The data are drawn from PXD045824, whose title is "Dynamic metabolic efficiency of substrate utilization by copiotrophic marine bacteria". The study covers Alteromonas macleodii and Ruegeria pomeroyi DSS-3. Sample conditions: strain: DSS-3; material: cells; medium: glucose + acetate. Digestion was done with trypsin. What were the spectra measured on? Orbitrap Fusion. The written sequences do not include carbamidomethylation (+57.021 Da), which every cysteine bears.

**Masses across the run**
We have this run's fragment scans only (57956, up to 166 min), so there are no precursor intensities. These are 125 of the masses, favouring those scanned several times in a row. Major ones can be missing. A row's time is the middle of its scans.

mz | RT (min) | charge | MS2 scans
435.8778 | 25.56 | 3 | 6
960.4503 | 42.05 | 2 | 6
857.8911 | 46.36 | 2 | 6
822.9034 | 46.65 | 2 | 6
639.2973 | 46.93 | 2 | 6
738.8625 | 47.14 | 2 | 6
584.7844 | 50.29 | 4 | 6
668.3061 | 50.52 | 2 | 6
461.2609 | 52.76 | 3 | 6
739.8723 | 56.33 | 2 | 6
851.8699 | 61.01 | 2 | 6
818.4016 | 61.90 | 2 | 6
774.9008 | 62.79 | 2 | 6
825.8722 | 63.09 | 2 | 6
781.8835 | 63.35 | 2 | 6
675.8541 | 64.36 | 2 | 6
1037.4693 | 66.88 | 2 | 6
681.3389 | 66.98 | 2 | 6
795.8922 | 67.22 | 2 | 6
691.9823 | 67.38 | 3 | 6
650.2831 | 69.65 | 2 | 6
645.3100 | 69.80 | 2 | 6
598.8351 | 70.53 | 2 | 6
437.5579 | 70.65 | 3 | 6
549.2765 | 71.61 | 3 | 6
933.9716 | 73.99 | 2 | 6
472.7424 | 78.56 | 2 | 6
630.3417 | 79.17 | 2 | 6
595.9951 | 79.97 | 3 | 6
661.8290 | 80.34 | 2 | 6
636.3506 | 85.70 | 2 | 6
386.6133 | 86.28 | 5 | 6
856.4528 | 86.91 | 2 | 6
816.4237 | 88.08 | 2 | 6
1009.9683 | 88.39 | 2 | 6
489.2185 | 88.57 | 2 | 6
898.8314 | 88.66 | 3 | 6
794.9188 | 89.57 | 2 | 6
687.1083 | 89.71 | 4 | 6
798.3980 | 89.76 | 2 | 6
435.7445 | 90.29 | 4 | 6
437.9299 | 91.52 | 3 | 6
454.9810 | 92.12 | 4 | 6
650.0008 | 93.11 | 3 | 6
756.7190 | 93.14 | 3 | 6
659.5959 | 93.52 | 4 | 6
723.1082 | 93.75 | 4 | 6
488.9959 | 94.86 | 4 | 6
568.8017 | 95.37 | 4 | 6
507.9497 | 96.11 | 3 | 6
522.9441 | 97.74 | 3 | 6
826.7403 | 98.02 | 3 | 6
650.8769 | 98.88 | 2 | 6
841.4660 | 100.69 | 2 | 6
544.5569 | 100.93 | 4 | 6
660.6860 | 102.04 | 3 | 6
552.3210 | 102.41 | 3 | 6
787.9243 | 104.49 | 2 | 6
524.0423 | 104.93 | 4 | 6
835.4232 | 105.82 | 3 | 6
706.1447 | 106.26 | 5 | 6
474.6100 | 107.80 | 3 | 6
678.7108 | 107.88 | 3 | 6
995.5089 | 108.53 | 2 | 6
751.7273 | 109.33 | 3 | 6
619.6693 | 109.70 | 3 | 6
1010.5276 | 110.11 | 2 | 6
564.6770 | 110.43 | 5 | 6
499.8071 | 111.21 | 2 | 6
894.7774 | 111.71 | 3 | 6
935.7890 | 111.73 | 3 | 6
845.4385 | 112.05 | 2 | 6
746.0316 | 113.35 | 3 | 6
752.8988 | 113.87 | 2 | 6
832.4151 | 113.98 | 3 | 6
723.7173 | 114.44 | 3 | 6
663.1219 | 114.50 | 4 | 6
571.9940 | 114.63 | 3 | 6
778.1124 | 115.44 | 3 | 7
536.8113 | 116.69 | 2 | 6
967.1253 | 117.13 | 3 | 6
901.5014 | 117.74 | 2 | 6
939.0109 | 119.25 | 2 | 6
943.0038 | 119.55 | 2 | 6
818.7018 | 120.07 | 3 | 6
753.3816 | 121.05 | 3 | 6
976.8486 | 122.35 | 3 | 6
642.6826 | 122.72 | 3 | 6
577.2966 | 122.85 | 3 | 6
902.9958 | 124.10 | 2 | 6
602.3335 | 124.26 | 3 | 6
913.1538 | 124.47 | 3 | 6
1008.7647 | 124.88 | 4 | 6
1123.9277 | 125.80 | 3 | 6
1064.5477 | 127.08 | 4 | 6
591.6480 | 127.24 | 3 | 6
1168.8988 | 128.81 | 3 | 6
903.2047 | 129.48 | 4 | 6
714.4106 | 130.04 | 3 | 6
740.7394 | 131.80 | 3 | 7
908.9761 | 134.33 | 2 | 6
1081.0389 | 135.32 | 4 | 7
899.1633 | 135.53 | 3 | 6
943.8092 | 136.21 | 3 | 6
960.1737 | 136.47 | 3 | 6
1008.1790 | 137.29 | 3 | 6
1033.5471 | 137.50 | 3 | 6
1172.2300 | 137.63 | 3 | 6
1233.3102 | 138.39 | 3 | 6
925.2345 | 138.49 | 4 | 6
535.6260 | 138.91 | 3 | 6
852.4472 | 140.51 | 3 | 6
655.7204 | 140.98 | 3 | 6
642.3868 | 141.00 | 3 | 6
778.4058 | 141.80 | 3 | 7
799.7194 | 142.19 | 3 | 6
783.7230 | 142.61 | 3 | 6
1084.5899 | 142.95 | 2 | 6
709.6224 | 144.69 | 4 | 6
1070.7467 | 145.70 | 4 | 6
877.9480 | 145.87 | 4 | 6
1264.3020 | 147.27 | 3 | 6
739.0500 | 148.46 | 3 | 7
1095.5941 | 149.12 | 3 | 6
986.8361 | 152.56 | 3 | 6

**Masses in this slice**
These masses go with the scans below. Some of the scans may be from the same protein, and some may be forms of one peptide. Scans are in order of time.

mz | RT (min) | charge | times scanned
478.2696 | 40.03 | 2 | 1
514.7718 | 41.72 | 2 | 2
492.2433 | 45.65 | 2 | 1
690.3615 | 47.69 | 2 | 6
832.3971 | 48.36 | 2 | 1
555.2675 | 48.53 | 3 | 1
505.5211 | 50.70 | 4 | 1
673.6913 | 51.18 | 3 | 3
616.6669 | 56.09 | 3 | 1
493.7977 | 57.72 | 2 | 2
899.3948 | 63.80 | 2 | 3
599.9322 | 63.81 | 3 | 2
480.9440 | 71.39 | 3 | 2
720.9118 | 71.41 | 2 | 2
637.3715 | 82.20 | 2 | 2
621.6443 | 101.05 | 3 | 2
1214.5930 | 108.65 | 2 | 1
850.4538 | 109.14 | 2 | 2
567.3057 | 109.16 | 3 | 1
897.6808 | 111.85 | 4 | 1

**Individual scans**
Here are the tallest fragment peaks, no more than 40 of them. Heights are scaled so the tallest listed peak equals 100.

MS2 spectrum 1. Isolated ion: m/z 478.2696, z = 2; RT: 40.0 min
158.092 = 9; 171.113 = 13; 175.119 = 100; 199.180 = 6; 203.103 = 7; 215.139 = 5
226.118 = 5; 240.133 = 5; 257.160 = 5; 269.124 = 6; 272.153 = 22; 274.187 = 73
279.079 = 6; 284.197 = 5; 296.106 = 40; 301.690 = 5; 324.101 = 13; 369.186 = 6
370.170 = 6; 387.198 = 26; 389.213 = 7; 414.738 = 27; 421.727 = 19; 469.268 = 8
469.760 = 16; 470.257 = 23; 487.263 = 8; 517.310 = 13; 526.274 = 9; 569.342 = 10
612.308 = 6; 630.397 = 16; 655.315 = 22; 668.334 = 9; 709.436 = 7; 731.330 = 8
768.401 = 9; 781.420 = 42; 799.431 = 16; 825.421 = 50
Matched peaks:
y1: 175.119
y7-NH3: 825.421
b7: 781.420
y3: 387.198
y4^2: 272.153
y5-NH3: 655.315
y7^2: 421.727
prec-NH3^2: 469.760
b2: 171.113
b5: 569.342
y4-NH3: 526.274
y1-NH3: 158.092
y6-NH3: 768.401
prec-H2O^2: 469.268
y3-NH3: 370.170
y3-H2O: 369.186
b3: 284.197
Best hit: IGIERPDR
P(correct): 99%
Competing matches: n/a
From: FAD:protein FMN transferase (apbE, Q5LLK1)

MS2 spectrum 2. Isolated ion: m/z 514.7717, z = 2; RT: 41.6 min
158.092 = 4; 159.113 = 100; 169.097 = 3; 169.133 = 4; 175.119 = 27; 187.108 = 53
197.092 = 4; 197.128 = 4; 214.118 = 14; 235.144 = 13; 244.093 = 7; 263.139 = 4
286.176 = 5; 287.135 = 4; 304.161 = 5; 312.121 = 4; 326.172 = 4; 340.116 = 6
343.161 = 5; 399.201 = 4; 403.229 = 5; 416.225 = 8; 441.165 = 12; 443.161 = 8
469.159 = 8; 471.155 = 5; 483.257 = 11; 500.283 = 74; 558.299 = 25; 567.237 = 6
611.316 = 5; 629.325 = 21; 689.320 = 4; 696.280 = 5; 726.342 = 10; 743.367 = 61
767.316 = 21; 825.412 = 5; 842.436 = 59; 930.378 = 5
Matched peaks:
a2: 159.113
y4: 500.283
y6: 743.367
y7: 842.436
b2: 187.108
y1: 175.119
y5: 629.325
VN internal: 214.118
y4-NH3: 483.257
y6-NH3: 726.342
NE internal: 244.093
y7-NH3: 825.412
y5-H2O: 611.316
y2: 304.161
y3: 403.229
VNE internal: 343.161
b3: 286.176
PV-CO internal: 169.133
PV internal: 197.128
y2-NH3: 287.135
EPV internal: 326.172
y1-NH3: 158.092
b2-H2O: 169.097
Best hit: SVVNEPVER
P(correct): 99%
Competing matches: n/a
From: Na(+)-translocating NADH-quinone reductase subunit F (nqrF, Q5LLL7)

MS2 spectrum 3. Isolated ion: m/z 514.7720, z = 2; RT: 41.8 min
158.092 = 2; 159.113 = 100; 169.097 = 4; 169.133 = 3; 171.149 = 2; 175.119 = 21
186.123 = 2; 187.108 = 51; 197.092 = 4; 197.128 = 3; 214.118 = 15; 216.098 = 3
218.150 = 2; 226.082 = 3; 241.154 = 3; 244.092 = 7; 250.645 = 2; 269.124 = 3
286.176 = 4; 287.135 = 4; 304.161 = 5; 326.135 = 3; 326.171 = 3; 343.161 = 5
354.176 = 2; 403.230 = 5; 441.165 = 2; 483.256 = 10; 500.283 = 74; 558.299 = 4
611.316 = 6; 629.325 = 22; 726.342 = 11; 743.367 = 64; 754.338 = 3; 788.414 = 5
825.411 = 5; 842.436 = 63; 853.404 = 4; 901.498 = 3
Same precursor as scan 2 and at about the same time. Recurring here: that scan's b3, y1, y2, y3, y4, y5, y6 and y7.
Matched peaks:
a2: 159.113
y4: 500.283
y6: 743.367
y7: 842.436
b2: 187.108
y5: 629.325
y1: 175.119
VN internal: 214.118
y6-NH3: 726.342
y4-NH3: 483.256
NE internal: 244.092
y5-H2O: 611.316
VNE internal: 343.161
y3: 403.230
y7-NH3: 825.411
y2: 304.161
b3: 286.176
y2-NH3: 287.135
b2-H2O: 169.097
PV-CO internal: 169.133
EPV internal: 326.171
NE-H2O internal: 226.082
PV internal: 197.128
NE-CO internal: 216.098
y4^2: 250.645
VN-CO internal: 186.123
y1-NH3: 158.092
Best hit: SVVNEPVER
P(correct): 99%
Competing matches: n/a
From: Na(+)-translocating NADH-quinone reductase subunit F (nqrF, Q5LLL7)

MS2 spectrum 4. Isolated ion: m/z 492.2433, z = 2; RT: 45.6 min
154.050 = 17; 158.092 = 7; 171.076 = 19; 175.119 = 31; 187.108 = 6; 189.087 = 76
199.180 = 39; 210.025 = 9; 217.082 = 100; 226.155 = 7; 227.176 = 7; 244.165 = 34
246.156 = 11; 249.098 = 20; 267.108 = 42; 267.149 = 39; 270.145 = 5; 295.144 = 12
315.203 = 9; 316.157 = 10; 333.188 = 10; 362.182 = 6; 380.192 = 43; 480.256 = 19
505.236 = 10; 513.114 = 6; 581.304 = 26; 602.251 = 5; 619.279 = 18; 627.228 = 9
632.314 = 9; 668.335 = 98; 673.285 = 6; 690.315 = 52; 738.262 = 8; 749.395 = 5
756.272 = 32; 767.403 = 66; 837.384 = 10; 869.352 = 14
Matched peaks:
b2: 217.082
y6: 668.335
a2: 189.087
y7: 767.403
y1: 175.119
y5: 581.304
y4: 480.256
y2: 246.156
y3: 333.188
y1-NH3: 158.092
VS internal: 187.108
y7-H2O: 749.395
Best hit: SEVSTFSAR
P(correct): 99%
Competing matches: n/a
From: FAD:protein FMN transferase (apbE, Q5LLK1)

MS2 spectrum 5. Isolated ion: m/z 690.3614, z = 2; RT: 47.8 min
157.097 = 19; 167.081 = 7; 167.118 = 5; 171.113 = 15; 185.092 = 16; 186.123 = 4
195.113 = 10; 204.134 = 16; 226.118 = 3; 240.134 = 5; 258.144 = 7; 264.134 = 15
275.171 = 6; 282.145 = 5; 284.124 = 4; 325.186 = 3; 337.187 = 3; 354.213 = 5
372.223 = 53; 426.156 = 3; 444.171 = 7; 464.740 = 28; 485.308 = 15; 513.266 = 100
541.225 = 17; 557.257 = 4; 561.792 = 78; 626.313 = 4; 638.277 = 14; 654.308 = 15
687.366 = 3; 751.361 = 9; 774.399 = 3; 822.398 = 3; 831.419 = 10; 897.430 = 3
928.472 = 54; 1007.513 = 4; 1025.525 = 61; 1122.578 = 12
Matched peaks:
y11^2: 513.266
y12^2: 561.792
y11: 1025.525
y10: 928.472
y4: 372.223
y10^2: 464.740
SP-CO internal: 157.097
PPGSSD internal: 541.225
y2: 204.134
SP internal: 185.092
b2: 171.113
y5: 485.308
SPP-H2O internal: 264.134
y12: 1122.578
PP internal: 195.113
y9: 831.419
b3: 258.144
PGSSD internal: 444.171
SP-H2O internal: 167.081
y3: 275.171
PP-CO internal: 167.118
b3-H2O: 240.134
SPP internal: 282.145
y4-H2O: 354.213
y11-H2O: 1007.513
y2-H2O: 186.123
PGSSDI internal: 557.257
y8: 774.399
PAG internal: 226.118
b4-H2O: 337.187
y7: 687.366
Best hit: VASPPPGSSDIPAGK
P(correct): 99%
Competing matches: n/a
From: Na(+)-translocating NADH-quinone reductase subunit F (nqrF, Q5LLL7)

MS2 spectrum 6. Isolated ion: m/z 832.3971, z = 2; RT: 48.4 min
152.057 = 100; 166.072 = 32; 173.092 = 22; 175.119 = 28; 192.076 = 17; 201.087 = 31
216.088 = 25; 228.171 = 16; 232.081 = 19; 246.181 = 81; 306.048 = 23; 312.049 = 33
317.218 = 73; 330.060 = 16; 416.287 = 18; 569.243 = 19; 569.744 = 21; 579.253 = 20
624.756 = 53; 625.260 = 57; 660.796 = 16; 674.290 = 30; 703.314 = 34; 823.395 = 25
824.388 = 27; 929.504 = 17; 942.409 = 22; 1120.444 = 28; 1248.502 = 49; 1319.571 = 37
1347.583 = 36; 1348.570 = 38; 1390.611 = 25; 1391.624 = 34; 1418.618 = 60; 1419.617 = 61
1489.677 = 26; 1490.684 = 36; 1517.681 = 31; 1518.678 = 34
Matched peaks:
y2: 246.181
y3: 317.218
b13 iso1: 1419.617
b13: 1418.618
b11^2 iso1: 625.260
b11^2: 624.756
b11: 1248.502
b12: 1347.583
a14 iso1: 1490.684
b14 iso1: 1518.678
a13 iso1: 1391.624
b2: 201.087
b14: 1517.681
b12^2: 674.290
b10: 1120.444
a14: 1489.677
prec-H2O^2: 823.395
a13: 1390.611
a2: 173.092
b9-H2O: 942.409
y4: 416.287
y2-H2O: 228.171
Best hit: EAACGDRLSCQVAVK
P(correct): 90%
Competing matches: n/a
From: Na(+)-translocating NADH-quinone reductase subunit F (nqrF, Q5LLL7)

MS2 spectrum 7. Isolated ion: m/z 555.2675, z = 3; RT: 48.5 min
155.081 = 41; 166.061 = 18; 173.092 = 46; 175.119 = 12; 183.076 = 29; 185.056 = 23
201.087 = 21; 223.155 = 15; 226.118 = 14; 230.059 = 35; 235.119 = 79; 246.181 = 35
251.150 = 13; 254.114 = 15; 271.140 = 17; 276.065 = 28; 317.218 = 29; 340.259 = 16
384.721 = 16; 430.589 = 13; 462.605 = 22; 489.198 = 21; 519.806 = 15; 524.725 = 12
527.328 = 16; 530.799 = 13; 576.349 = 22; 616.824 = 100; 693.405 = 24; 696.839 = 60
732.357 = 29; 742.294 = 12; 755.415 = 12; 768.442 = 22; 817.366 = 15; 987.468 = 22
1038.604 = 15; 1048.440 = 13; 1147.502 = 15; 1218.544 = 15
Same neutral mass as scan 6, at another charge and at about the same time. Recurring here: that scan's b2, y2 and y3.
Matched peaks:
y11^2: 616.824
y12^2: 696.839
a2: 173.092
y2: 246.181
b2-H2O: 183.076
y13^2: 732.357
y3: 317.218
b2: 201.087
b3-H2O: 254.114
y9^2: 530.799
b7-H2O: 742.294
Best hit: EAACGDRLSCQVAVK
P(correct): 90%
Competing matches: n/a
From: Na(+)-translocating NADH-quinone reductase subunit F (nqrF, Q5LLL7)

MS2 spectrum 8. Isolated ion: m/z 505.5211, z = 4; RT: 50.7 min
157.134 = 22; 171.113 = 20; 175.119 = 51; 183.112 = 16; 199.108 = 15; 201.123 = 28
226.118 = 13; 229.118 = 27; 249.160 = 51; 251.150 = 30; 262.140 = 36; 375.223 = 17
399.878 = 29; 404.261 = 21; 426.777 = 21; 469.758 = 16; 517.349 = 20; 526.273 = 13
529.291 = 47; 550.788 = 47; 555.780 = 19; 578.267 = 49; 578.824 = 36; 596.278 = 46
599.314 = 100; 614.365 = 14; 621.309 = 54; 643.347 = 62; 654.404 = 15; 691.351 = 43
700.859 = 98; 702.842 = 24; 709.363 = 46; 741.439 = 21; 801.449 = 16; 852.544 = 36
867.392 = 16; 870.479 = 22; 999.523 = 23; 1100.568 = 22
Matched peaks:
y10^2: 599.314
y1: 175.119
b7-H2O: 578.267
y9^2: 550.788
b7: 596.278
b8: 709.363
b8-H2O: 691.351
b2: 251.150
y10^3: 399.878
SI internal: 201.123
y8: 999.523
y9: 1100.568
y7: 870.479
y6: 741.439
y3: 404.261
PT-CO internal: 171.113
y4: 517.349
SI-H2O internal: 183.112
PT internal: 199.108
y5: 654.404
Best hit: IHSGGGSILPTEESHITKR
P(correct): 99%
Competing matches: n/a
From: Na(+)-translocating NADH-quinone reductase subunit F (nqrF, Q5LLL7)

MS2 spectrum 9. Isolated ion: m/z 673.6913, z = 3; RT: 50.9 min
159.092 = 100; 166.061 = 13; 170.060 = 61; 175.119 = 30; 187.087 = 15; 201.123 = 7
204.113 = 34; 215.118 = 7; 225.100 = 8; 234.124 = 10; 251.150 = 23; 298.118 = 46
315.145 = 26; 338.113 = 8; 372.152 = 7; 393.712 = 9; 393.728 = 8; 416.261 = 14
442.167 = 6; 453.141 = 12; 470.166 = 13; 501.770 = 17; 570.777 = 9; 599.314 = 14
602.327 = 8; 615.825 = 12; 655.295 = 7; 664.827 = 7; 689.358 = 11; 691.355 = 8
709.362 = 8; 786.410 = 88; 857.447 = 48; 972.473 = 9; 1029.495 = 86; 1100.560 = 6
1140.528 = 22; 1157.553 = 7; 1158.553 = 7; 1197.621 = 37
Same neutral mass as scan 8, in a different charge state and at about the same time. Shared peaks include that scan's b2, b8, y1, y9 and y10^2.
Matched peaks:
y10: 1197.621
y1: 175.119
b2: 251.150
b11-H2O^2: 501.770
y10^2: 599.314
b8-H2O: 691.355
b8: 709.362
y9: 1100.560
Best hit: IHSGGGSILPTEESHITKR
P(correct): 90%
Competing matches: n/a
From: Na(+)-translocating NADH-quinone reductase subunit F (nqrF, Q5LLL7)
Likely also present: WQGDAPSGEAAVR [z=2] - b2 315.145, y4 416.261, y6 602.327, y7 689.358, y8 786.410, y9 857.447, y10 972.473, y11 1029.495, y12 1157.553

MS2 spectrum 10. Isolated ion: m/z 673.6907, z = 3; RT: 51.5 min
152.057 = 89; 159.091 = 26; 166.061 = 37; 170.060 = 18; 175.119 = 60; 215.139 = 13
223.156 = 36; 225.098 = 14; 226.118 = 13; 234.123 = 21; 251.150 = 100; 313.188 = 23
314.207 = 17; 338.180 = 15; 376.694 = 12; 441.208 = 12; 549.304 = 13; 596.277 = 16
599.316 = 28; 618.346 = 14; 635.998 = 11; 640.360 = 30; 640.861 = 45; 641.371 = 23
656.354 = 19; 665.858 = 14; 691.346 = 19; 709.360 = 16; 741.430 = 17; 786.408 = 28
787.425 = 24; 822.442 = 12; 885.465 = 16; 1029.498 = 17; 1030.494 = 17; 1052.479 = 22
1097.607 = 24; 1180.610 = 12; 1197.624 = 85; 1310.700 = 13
Same precursor as scan 9. Recurring here: that scan's b2, b8, y1, y10 and y10^2.
Matched peaks:
b2: 251.150
y10: 1197.624
y1: 175.119
a2: 223.156
y10^2: 599.316
b8-H2O: 691.346
y6: 741.430
SIL internal: 314.207
b7: 596.277
b8: 709.360
b3: 338.180
HS internal: 225.098
IT internal: 215.139
y11: 1310.700
y10-NH3: 1180.610
b9: 822.442
y18^3: 635.998
Best hit: IHSGGGSILPTEESHITKR
P(correct): 90%
Competing matches: n/a
From: Na(+)-translocating NADH-quinone reductase subunit F (nqrF, Q5LLL7)

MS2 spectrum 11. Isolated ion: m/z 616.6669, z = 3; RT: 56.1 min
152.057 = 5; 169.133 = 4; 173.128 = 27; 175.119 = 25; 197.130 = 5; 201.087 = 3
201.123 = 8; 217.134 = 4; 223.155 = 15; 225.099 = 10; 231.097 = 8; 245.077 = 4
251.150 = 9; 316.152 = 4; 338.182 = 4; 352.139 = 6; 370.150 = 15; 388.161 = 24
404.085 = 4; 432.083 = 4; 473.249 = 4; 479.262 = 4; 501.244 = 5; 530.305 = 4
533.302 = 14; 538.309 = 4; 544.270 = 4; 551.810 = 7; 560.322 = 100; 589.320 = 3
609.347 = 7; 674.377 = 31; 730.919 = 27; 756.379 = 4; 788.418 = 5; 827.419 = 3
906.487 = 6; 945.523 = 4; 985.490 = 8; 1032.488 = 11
Matched peaks:
y10^2: 560.322
y12^2: 674.377
y13^2: 730.919
y1: 175.119
b3: 388.161
b3-H2O: 370.150
HI-CO internal: 223.155
y14^3: 533.302
SH internal: 225.099
HI internal: 251.150
y5: 609.347
y10-NH3^2: 551.810
y8-NH3: 906.487
PV internal: 197.130
b4: 501.244
PV-CO internal: 169.133
SHI internal: 338.182
a4: 473.249
HILD internal: 479.262
Best hit: YSHILDPVTGRPVTHR
P(correct): 90%
Competing matches: n/a
From: FAD:protein FMN transferase (apbE, Q5LLK1)
Likely also present: SLDEAQAEIEK [z=2] - b2 201.123, b3 316.152, y5 589.320, y7 788.418, y9 1032.488

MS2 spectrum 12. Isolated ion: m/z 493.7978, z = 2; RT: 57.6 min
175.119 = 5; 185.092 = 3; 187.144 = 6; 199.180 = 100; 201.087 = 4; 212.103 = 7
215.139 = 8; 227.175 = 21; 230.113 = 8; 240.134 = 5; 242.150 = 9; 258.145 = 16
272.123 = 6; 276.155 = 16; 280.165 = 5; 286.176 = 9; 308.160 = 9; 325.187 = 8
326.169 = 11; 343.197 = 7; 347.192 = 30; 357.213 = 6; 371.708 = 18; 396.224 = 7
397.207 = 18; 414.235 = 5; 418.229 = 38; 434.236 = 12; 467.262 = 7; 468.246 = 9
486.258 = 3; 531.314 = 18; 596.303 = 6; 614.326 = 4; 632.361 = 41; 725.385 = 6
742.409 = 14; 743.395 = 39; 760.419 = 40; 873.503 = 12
Matched peaks:
a2: 199.180
y6: 632.361
y7: 760.419
y7-NH3: 743.395
y4: 418.229
y3: 347.192
b2: 227.175
y7-H2O^2: 371.708
y5: 531.314
y2: 276.155
y2-H2O: 258.145
y7-H2O: 742.409
y8: 873.503
TLA internal: 286.176
LQ internal: 242.150
QT internal: 230.113
LQT-H2O internal: 325.187
TL internal: 215.139
QT-H2O internal: 212.103
LQT internal: 343.197
TL-CO internal: 187.144
TLAA internal: 357.213
AAE internal: 272.123
QTLA internal: 414.235
AE internal: 201.087
Best hit: LLQTLAAEK
P(correct): 99%
Competing matches: n/a
From: Na(+)-translocating NADH-quinone reductase subunit F (nqrF, Q5LLL7)

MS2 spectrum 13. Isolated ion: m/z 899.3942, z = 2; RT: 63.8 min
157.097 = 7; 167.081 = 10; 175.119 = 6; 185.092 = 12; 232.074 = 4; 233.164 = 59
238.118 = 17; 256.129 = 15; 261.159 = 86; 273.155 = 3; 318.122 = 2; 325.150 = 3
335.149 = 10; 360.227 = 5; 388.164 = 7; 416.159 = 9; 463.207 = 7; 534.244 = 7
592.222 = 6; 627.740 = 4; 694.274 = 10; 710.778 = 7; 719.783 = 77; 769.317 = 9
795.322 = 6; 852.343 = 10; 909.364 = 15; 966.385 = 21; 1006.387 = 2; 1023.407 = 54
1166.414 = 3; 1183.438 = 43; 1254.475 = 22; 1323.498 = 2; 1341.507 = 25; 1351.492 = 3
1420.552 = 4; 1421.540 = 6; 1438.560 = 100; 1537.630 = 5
Matched peaks:
y14: 1438.560
b2: 261.159
y14^2: 719.783
a2: 233.164
y10: 1023.407
y11: 1183.438
y13: 1341.507
y12: 1254.475
y9: 966.385
PSA-H2O internal: 238.118
y8: 909.364
PSA internal: 256.129
PS internal: 185.092
y7: 852.343
PS-H2O internal: 167.081
y5: 694.274
y2: 335.149
PSAC internal: 416.159
y15^2: 769.317
y4: 534.244
PS-CO internal: 157.097
y3: 463.207
y14-H2O^2: 710.778
y1: 175.119
y11^2: 592.222
y14-NH3: 1421.540
y6: 795.322
b3: 360.227
y15: 1537.630
y12^2: 627.740
AC internal: 232.074
y14-H2O: 1420.552
y11-NH3: 1166.414
y10-NH3: 1006.387
y2-NH3: 318.122
y13-H2O: 1323.498
Best hit: LFVPSACGGGGTCAQCR
P(correct): 99%
Competing matches: n/a
From: Na(+)-translocating NADH-quinone reductase subunit F (nqrF, Q5LLL7)

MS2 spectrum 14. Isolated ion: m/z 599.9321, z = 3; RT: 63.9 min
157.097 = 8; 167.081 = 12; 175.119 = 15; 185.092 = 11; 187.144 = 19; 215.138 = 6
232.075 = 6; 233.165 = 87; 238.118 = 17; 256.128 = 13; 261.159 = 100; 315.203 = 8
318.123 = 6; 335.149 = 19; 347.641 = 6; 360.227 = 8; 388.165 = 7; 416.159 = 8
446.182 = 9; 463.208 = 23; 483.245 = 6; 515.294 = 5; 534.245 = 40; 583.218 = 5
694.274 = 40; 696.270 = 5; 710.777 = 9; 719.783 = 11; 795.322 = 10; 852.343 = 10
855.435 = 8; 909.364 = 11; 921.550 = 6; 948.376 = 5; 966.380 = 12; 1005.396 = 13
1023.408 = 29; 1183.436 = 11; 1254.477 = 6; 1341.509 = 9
The same neutral mass as scan 13, at another charge and at about the same time. Shared peaks include that scan's y7, y8, y9, y10, y11, y12, y13 and y14^2.
Matched peaks:
b2: 261.159
a2: 233.165
y4: 534.245
y5: 694.274
y10: 1023.408
y3: 463.208
y2: 335.149
PSA-H2O internal: 238.118
y1: 175.119
PSA internal: 256.128
y10-H2O: 1005.396
PS-H2O internal: 167.081
y9: 966.380
y11: 1183.436
PS internal: 185.092
y8: 909.364
y14^2: 719.783
y7: 852.343
y6: 795.322
y14-H2O^2: 710.777
y3-NH3: 446.182
y13: 1341.509
PSAC internal: 416.159
b3: 360.227
PS-CO internal: 157.097
y5^2: 347.641
y12: 1254.477
y2-NH3: 318.123
AC internal: 232.075
y11-H2O^2: 583.218
y9-H2O: 948.376
Best hit: LFVPSACGGGGTCAQCR
P(correct): 99%
Competing matches: n/a
From: Na(+)-translocating NADH-quinone reductase subunit F (nqrF, Q5LLL7)

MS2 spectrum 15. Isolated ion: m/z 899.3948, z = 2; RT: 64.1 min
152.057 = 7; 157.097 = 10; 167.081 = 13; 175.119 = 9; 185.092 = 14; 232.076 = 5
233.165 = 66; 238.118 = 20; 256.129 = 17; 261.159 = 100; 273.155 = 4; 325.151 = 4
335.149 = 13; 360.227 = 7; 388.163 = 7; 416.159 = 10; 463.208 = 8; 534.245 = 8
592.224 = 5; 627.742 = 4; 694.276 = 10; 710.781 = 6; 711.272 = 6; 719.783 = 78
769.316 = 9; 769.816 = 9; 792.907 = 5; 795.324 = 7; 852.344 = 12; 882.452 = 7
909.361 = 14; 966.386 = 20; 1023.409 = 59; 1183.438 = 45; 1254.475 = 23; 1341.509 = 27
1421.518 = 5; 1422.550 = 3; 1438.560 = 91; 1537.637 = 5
The same neutral mass as scan 14, at another charge and at about the same time. The peaks in common include scan 14's y7, y8, y9, y10, y11, y12, y13 and y14^2.
Matched peaks:
b2: 261.159
y14: 1438.560
y14^2: 719.783
a2: 233.165
y10: 1023.409
y11: 1183.438
y13: 1341.509
y12: 1254.475
PSA-H2O internal: 238.118
y9: 966.386
PSA internal: 256.129
PS internal: 185.092
y8: 909.361
PS-H2O internal: 167.081
y2: 335.149
y7: 852.344
PSAC internal: 416.159
PS-CO internal: 157.097
y5: 694.276
y1: 175.119
y15^2 iso1: 769.816
y15^2: 769.316
y4: 534.245
y3: 463.208
y6: 795.324
b3: 360.227
y14-NH3^2: 711.272
y14-H2O^2: 710.781
y11^2: 592.224
AC internal: 232.076
y15: 1537.637
y12^2: 627.742
Best hit: LFVPSACGGGGTCAQCR
P(correct): 99%
Competing matches: n/a
From: Na(+)-translocating NADH-quinone reductase subunit F (nqrF, Q5LLL7)

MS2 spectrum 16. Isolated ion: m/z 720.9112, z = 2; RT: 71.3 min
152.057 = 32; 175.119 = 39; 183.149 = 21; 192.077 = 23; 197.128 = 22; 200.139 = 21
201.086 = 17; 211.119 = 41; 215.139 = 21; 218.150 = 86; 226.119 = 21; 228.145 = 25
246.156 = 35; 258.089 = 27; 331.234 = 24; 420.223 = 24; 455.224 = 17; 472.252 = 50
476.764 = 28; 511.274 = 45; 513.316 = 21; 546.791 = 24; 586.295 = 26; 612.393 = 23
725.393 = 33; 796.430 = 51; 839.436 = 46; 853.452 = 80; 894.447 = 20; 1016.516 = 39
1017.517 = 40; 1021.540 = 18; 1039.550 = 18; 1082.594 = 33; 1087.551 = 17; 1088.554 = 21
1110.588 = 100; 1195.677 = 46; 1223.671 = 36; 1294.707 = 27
Matched peaks:
b11: 1110.588
y2: 218.150
b8: 839.436
y12-H2O: 1195.677
b10-H2O^2: 511.274
b2-NH3: 211.119
b12: 1223.671
a11: 1082.594
b7: 725.393
b9^2: 476.764
b13: 1294.707
b2: 228.145
y3: 331.234
b8^2: 420.223
b11-H2O^2: 546.791
y2-H2O: 200.139
b10-H2O: 1021.540
b10: 1039.550
Best hit: ARPETGINLSAIAK
P(correct): 99%
Competing matches: n/a
From: FAD:protein FMN transferase (apbE, Q5LLK1)
Likely also present: KRVEVPCAEAYGPLNPEAR [z=3] - y1 175.119, y2 246.156, y4 472.252, b4 513.316, y5 586.295, y7 796.430, y8 853.452, y9 1016.516, y10 1087.551

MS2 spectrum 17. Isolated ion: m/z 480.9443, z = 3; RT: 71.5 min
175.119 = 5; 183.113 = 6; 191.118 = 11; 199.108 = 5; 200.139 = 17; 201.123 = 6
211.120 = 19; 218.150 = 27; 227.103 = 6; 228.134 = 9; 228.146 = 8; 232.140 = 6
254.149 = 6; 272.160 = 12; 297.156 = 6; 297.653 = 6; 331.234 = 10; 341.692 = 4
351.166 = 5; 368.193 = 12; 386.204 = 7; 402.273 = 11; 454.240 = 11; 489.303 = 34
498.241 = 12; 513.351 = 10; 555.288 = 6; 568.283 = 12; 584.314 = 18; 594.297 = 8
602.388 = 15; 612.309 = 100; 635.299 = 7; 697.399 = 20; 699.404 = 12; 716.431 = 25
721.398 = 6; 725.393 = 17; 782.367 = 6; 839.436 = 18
Same neutral mass as scan 16, at another charge and at about the same time. The peaks in common include scan 16's b2, b7, b8, y2 and y3.
Matched peaks:
b6: 612.309
y5: 489.303
y2: 218.150
y7: 716.431
a7: 697.399
b2-NH3: 211.120
b8: 839.436
a6: 584.314
b7: 725.393
y2-H2O: 200.139
y6: 602.388
TGI internal: 272.160
y7-NH3: 699.404
y4: 402.273
b4: 454.240
y3: 331.234
IN internal: 228.134
b6-H2O: 594.297
b2: 228.146
TGIN internal: 386.204
TGI-H2O internal: 254.149
b6-H2O^2: 297.653
y2-NH3: 201.123
b5: 555.288
PE internal: 227.103
PE-CO internal: 199.108
Best hit: ARPETGINLSAIAK
P(correct): 99%
Competing matches: n/a
From: FAD:protein FMN transferase (apbE, Q5LLK1)

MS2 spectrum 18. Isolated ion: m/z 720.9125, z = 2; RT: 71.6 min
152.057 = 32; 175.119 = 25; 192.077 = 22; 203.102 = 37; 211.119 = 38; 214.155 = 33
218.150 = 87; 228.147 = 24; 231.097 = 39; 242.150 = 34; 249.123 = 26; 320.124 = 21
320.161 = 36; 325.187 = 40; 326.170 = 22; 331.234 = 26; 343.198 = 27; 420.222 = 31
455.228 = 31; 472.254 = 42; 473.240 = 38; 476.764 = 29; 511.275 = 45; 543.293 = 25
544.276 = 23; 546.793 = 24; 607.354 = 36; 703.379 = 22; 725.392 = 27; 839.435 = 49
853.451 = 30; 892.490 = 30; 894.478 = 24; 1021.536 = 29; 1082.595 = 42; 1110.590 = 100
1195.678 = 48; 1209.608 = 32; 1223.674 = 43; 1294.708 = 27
The same neutral mass as scan 17, at another charge and at about the same time. Recurring here: scan 17's b2, b7, b8, y2 and y3.
Matched peaks:
b11: 1110.590
y2: 218.150
b8: 839.435
y12-H2O: 1195.678
b10-H2O^2: 511.275
b12: 1223.674
a11: 1082.595
ET internal: 231.097
b2-NH3: 211.119
ET-CO internal: 203.102
b8^2: 420.222
b9^2: 476.764
b10-H2O: 1021.536
SAIA internal: 343.198
b13: 1294.708
b7: 725.392
y3: 331.234
b11-H2O^2: 546.793
b2: 228.147
Best hit: ARPETGINLSAIAK
P(correct): 99%
Competing matches: n/a
From: FAD:protein FMN transferase (apbE, Q5LLK1)

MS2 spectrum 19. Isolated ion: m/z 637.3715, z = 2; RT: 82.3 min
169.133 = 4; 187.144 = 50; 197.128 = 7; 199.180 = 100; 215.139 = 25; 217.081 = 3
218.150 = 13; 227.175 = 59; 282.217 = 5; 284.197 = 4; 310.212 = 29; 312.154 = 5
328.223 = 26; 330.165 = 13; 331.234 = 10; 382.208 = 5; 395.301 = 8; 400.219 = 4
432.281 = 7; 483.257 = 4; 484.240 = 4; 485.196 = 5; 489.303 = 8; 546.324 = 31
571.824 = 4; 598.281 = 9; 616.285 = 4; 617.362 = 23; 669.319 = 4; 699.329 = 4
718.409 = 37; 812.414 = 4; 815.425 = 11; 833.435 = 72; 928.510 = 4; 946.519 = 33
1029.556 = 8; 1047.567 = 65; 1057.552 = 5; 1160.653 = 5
Matched peaks:
a2: 199.180
y9: 833.435
y11: 1047.567
b2: 227.175
LT-CO internal: 187.144
y8: 718.409
y10: 946.519
y6: 546.324
b3-H2O: 310.212
b3: 328.223
LT internal: 215.139
y7: 617.362
TLD internal: 330.165
y2: 218.150
y9-H2O: 815.425
y3: 331.234
y11-H2O: 1029.556
y5: 489.303
LT-H2O internal: 197.128
y4: 432.281
y12: 1160.653
TLD-H2O internal: 312.154
y12-H2O^2: 571.824
y10-H2O: 928.510
DT internal: 217.081
Best hit: LLTLDTAGGTLAK
P(correct): 99%
Competing matches: n/a
From: FAD:protein FMN transferase (apbE, Q5LLK1)

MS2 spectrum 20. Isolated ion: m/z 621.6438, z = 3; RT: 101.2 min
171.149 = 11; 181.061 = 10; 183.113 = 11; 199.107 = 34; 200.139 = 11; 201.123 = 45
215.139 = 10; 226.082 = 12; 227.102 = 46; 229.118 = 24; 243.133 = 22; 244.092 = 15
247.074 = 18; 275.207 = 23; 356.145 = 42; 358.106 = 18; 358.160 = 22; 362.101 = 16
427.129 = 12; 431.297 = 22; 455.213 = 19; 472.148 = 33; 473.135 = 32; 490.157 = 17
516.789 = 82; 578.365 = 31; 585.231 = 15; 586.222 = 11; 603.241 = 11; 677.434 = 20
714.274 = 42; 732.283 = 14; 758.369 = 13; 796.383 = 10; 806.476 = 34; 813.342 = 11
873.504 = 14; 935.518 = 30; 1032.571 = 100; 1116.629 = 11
Matched peaks:
y9: 1032.571
y9^2: 516.789
PE internal: 227.102
DI-CO internal: 201.123
b6-H2O: 714.274
PEE internal: 356.145
y7: 806.476
PE-CO internal: 199.107
b4-H2O: 472.148
b4-NH3: 473.135
y5: 578.365
y8: 935.518
DI internal: 229.118
y2: 275.207
DIE internal: 358.160
IE internal: 243.133
y4: 431.297
y6: 677.434
EVPE internal: 455.213
DM internal: 247.074
b3-NH3: 358.106
b4: 490.157
DMD internal: 362.101
b5-H2O: 585.231
b2: 244.092
b6: 732.283
b2-H2O: 226.082
b7-H2O: 813.342
b5: 603.241
b5-NH3: 586.222
IE-CO internal: 215.139
Best hit: QDMDIEVPEEVFGVKK
P(correct): 99%
Competing matches: n/a
From: Na(+)-translocating NADH-quinone reductase subunit F (nqrF, Q5LLL7)

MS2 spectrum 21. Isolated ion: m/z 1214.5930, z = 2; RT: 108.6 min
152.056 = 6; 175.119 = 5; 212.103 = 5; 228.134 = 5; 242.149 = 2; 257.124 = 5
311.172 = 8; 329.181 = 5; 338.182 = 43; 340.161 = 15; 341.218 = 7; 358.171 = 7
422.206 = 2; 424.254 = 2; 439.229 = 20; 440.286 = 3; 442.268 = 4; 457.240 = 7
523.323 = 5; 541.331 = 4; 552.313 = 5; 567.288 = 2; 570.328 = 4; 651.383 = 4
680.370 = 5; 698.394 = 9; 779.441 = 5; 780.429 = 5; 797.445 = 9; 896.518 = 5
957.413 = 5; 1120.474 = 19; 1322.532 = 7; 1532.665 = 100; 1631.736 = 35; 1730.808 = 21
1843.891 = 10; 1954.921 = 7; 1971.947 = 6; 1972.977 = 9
Matched peaks:
y14: 1532.665
y2: 338.182
y15: 1631.736
y16: 1730.808
b5-H2O: 439.229
y10: 1120.474
b4-H2O: 340.161
y17: 1843.891
b8: 797.445
QTV-H2O internal: 311.172
VQL internal: 341.218
b4: 358.171
b5: 457.240
y12: 1322.532
y18-NH3: 1954.921
y18: 1971.947
b3: 257.124
b8-H2O: 779.441
QTV internal: 329.181
b7-H2O: 680.370
y1: 175.119
b8-NH3: 780.429
VQ internal: 228.134
y9: 957.413
b9: 896.518
TVQL internal: 442.268
VQLV internal: 440.286
QL internal: 242.149
b6-H2O: 567.288
Best hit: GAQTVQLVVPISDYGMATSGDYR
P(correct): 99%
Competing matches: n/a
From: FAD:protein FMN transferase (apbE, Q5LLK1)

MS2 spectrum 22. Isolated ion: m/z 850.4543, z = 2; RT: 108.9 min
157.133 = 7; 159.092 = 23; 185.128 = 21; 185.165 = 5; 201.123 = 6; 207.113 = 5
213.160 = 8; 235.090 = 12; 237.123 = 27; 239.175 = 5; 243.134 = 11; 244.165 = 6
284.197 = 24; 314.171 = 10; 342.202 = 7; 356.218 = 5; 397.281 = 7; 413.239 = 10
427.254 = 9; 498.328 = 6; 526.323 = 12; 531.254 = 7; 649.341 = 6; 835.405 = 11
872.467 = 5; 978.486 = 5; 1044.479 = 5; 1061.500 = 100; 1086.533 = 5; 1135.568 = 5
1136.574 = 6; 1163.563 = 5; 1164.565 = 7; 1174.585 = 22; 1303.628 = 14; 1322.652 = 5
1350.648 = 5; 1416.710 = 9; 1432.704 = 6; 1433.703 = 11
Matched peaks:
y9: 1061.500
b3: 284.197
y10: 1174.585
b2: 185.128
y11: 1303.628
b5: 526.323
y7: 835.405
LE internal: 243.134
y12: 1416.710
LV internal: 213.160
y9^2: 531.254
a2: 157.133
b4: 397.281
VLE internal: 342.202
a5: 498.328
y5: 649.341
LEL internal: 356.218
y9-NH3: 1044.479
LV-CO internal: 185.165
Best hit: ALVLELPEGENVNFR
P(correct): 99%
Competing matches: n/a
From: Na(+)-translocating NADH-quinone reductase subunit F (nqrF, Q5LLL7)

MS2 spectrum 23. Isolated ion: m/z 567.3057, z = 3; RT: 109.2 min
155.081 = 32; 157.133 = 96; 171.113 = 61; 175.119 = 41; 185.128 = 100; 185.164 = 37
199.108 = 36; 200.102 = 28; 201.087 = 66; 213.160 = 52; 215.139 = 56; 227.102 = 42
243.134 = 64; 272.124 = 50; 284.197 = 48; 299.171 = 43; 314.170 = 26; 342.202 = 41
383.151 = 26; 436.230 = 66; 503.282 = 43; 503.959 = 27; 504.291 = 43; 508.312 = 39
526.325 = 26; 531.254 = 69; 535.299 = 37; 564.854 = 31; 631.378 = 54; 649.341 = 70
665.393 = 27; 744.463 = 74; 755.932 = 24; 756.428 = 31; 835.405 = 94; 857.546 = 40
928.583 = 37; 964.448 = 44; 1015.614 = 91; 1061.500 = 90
The same neutral mass as scan 22, at another charge and at about the same time. The peaks in common include scan 22's b2, b3, b5, y5, y7, y9 and y9^2.
Matched peaks:
b2: 185.128
a2: 157.133
y7: 835.405
y9: 1061.500
y5: 649.341
y9^2: 531.254
y3: 436.230
LE internal: 243.134
LE-CO internal: 215.139
LV internal: 213.160
b3: 284.197
y8: 964.448
PE internal: 227.102
VLE internal: 342.202
y1: 175.119
b5-H2O: 508.312
LV-CO internal: 185.164
y4: 535.299
PE-CO internal: 199.108
b5: 526.325
Best hit: ALVLELPEGENVNFR
P(correct): 99%
Competing matches: n/a
From: Na(+)-translocating NADH-quinone reductase subunit F (nqrF, Q5LLL7)
Likely also present: GIQAAEISAILKDQIK [z=3] - b2 171.113, b3 299.171, y4 503.282, y5 631.378, y6 744.463, y7 857.546, y8 928.583, y9 1015.614

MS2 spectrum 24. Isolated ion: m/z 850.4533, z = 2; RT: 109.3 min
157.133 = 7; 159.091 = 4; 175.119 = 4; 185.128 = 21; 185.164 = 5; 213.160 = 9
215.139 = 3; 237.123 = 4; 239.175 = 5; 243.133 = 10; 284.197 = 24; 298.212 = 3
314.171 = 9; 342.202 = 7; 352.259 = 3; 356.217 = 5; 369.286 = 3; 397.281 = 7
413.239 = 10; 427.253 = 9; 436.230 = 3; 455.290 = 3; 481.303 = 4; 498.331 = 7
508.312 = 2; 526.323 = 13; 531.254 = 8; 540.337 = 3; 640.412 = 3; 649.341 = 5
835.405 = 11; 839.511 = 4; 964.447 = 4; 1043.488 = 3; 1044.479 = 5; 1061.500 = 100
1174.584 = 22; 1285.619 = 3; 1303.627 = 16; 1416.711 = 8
Same precursor as scan 22 and at about the same time. Shared peaks include that scan's b5, y5, y7, y9, y9^2, y10, y11 and y12.
Matched peaks:
y9: 1061.500
b3: 284.197
y10: 1174.584
b2: 185.128
y11: 1303.627
b5: 526.323
y7: 835.405
LE internal: 243.133
LV internal: 213.160
y12: 1416.711
y9^2: 531.254
a5: 498.331
b4: 397.281
VLE internal: 342.202
a2: 157.133
y5: 649.341
LV-CO internal: 185.164
y9-NH3: 1044.479
LEL internal: 356.217
y8: 964.447
y1: 175.119
y3: 436.230
a4: 369.286
y9-H2O: 1043.488
LE-CO internal: 215.139
y11-H2O: 1285.619
b5-H2O: 508.312
Best hit: ALVLELPEGENVNFR
P(correct): 99%
Competing matches: n/a
From: Na(+)-translocating NADH-quinone reductase subunit F (nqrF, Q5LLL7)

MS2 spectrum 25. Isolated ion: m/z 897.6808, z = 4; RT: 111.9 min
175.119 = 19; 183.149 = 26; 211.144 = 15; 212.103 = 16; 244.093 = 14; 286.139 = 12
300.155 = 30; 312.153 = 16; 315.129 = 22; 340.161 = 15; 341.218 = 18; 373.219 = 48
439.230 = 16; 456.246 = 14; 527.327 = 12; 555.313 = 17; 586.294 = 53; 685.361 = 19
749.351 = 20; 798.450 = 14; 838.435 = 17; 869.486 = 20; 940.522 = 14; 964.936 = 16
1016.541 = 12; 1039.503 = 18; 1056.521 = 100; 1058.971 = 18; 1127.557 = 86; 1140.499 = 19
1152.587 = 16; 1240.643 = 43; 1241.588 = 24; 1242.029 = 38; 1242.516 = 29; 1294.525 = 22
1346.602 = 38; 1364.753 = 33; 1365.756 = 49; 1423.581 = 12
Matched peaks:
y23^2: 1346.602
y11^2: 749.351
y19^2: 1140.499
y1: 175.119
y18^2: 1058.971
b5-H2O: 439.230
y16^2: 964.936
b4-H2O: 340.161
Best hit: GAQTVQLVVPISDYGMATSGDYRNYFEHQGQR
P(correct): 60%
Competing matches: n/a
From: FAD:protein FMN transferase (apbE, Q5LLK1), if the peptide is right
Likely also present: SIKNEMISIPNAQLLNSDVINYSK [z=3] - y7 838.435, b9 1016.541, y9 1039.503, y10 1152.587

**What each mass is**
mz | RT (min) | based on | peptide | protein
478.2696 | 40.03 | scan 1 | IGIERPDR | apbE
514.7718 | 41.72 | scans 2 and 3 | SVVNEPVER | nqrF
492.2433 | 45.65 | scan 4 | SEVSTFSAR | apbE
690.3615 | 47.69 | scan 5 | VASPPPGSSDIPAGK | nqrF
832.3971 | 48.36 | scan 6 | EAACGDRLSCQVAVK | nqrF
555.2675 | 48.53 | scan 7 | EAACGDRLSCQVAVK | nqrF
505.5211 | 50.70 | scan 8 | IHSGGGSILPTEESHITKR | nqrF
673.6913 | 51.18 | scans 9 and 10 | IHSGGGSILPTEESHITKR | nqrF
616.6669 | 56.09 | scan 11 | YSHILDPVTGRPVTHR | apbE
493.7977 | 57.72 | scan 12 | LLQTLAAEK | nqrF
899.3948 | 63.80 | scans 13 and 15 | LFVPSACGGGGTCAQCR | nqrF
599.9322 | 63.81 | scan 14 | LFVPSACGGGGTCAQCR | nqrF
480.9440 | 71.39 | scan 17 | ARPETGINLSAIAK | apbE
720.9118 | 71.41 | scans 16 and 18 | ARPETGINLSAIAK | apbE
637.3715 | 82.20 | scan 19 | LLTLDTAGGTLAK | apbE
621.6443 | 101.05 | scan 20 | QDMDIEVPEEVFGVKK | nqrF
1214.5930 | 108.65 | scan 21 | GAQTVQLVVPISDYGMATSGDYR | apbE
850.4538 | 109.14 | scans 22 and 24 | ALVLELPEGENVNFR | nqrF
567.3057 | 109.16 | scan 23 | ALVLELPEGENVNFR | nqrF
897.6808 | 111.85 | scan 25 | GAQTVQLVVPISDYGMATSGDYRNYFEHQGQR (uncertain) | apbE, if the peptide is right

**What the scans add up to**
- Scans 1, 4, 11, 16, 17, 18, 19 and 21: 6 peptides of FAD:protein FMN transferase (apbE, Q5LLK1). These scans cover residues 91-99, 169-195, 236-266 and 276-291 of its 361 residues. Scan 25 may belong here too.
- Scans 2, 3, 5, 6, 7, 8, 9, 10, 12, 13, 14, 15, 20, 22, 23 and 24: 8 peptides of Na(+)-translocating NADH-quinone reductase subunit F (nqrF, Q5LLL7). These scans cover residues 53-78, 81-130, 147-161, 200-208 and 228-242 of its 406 residues.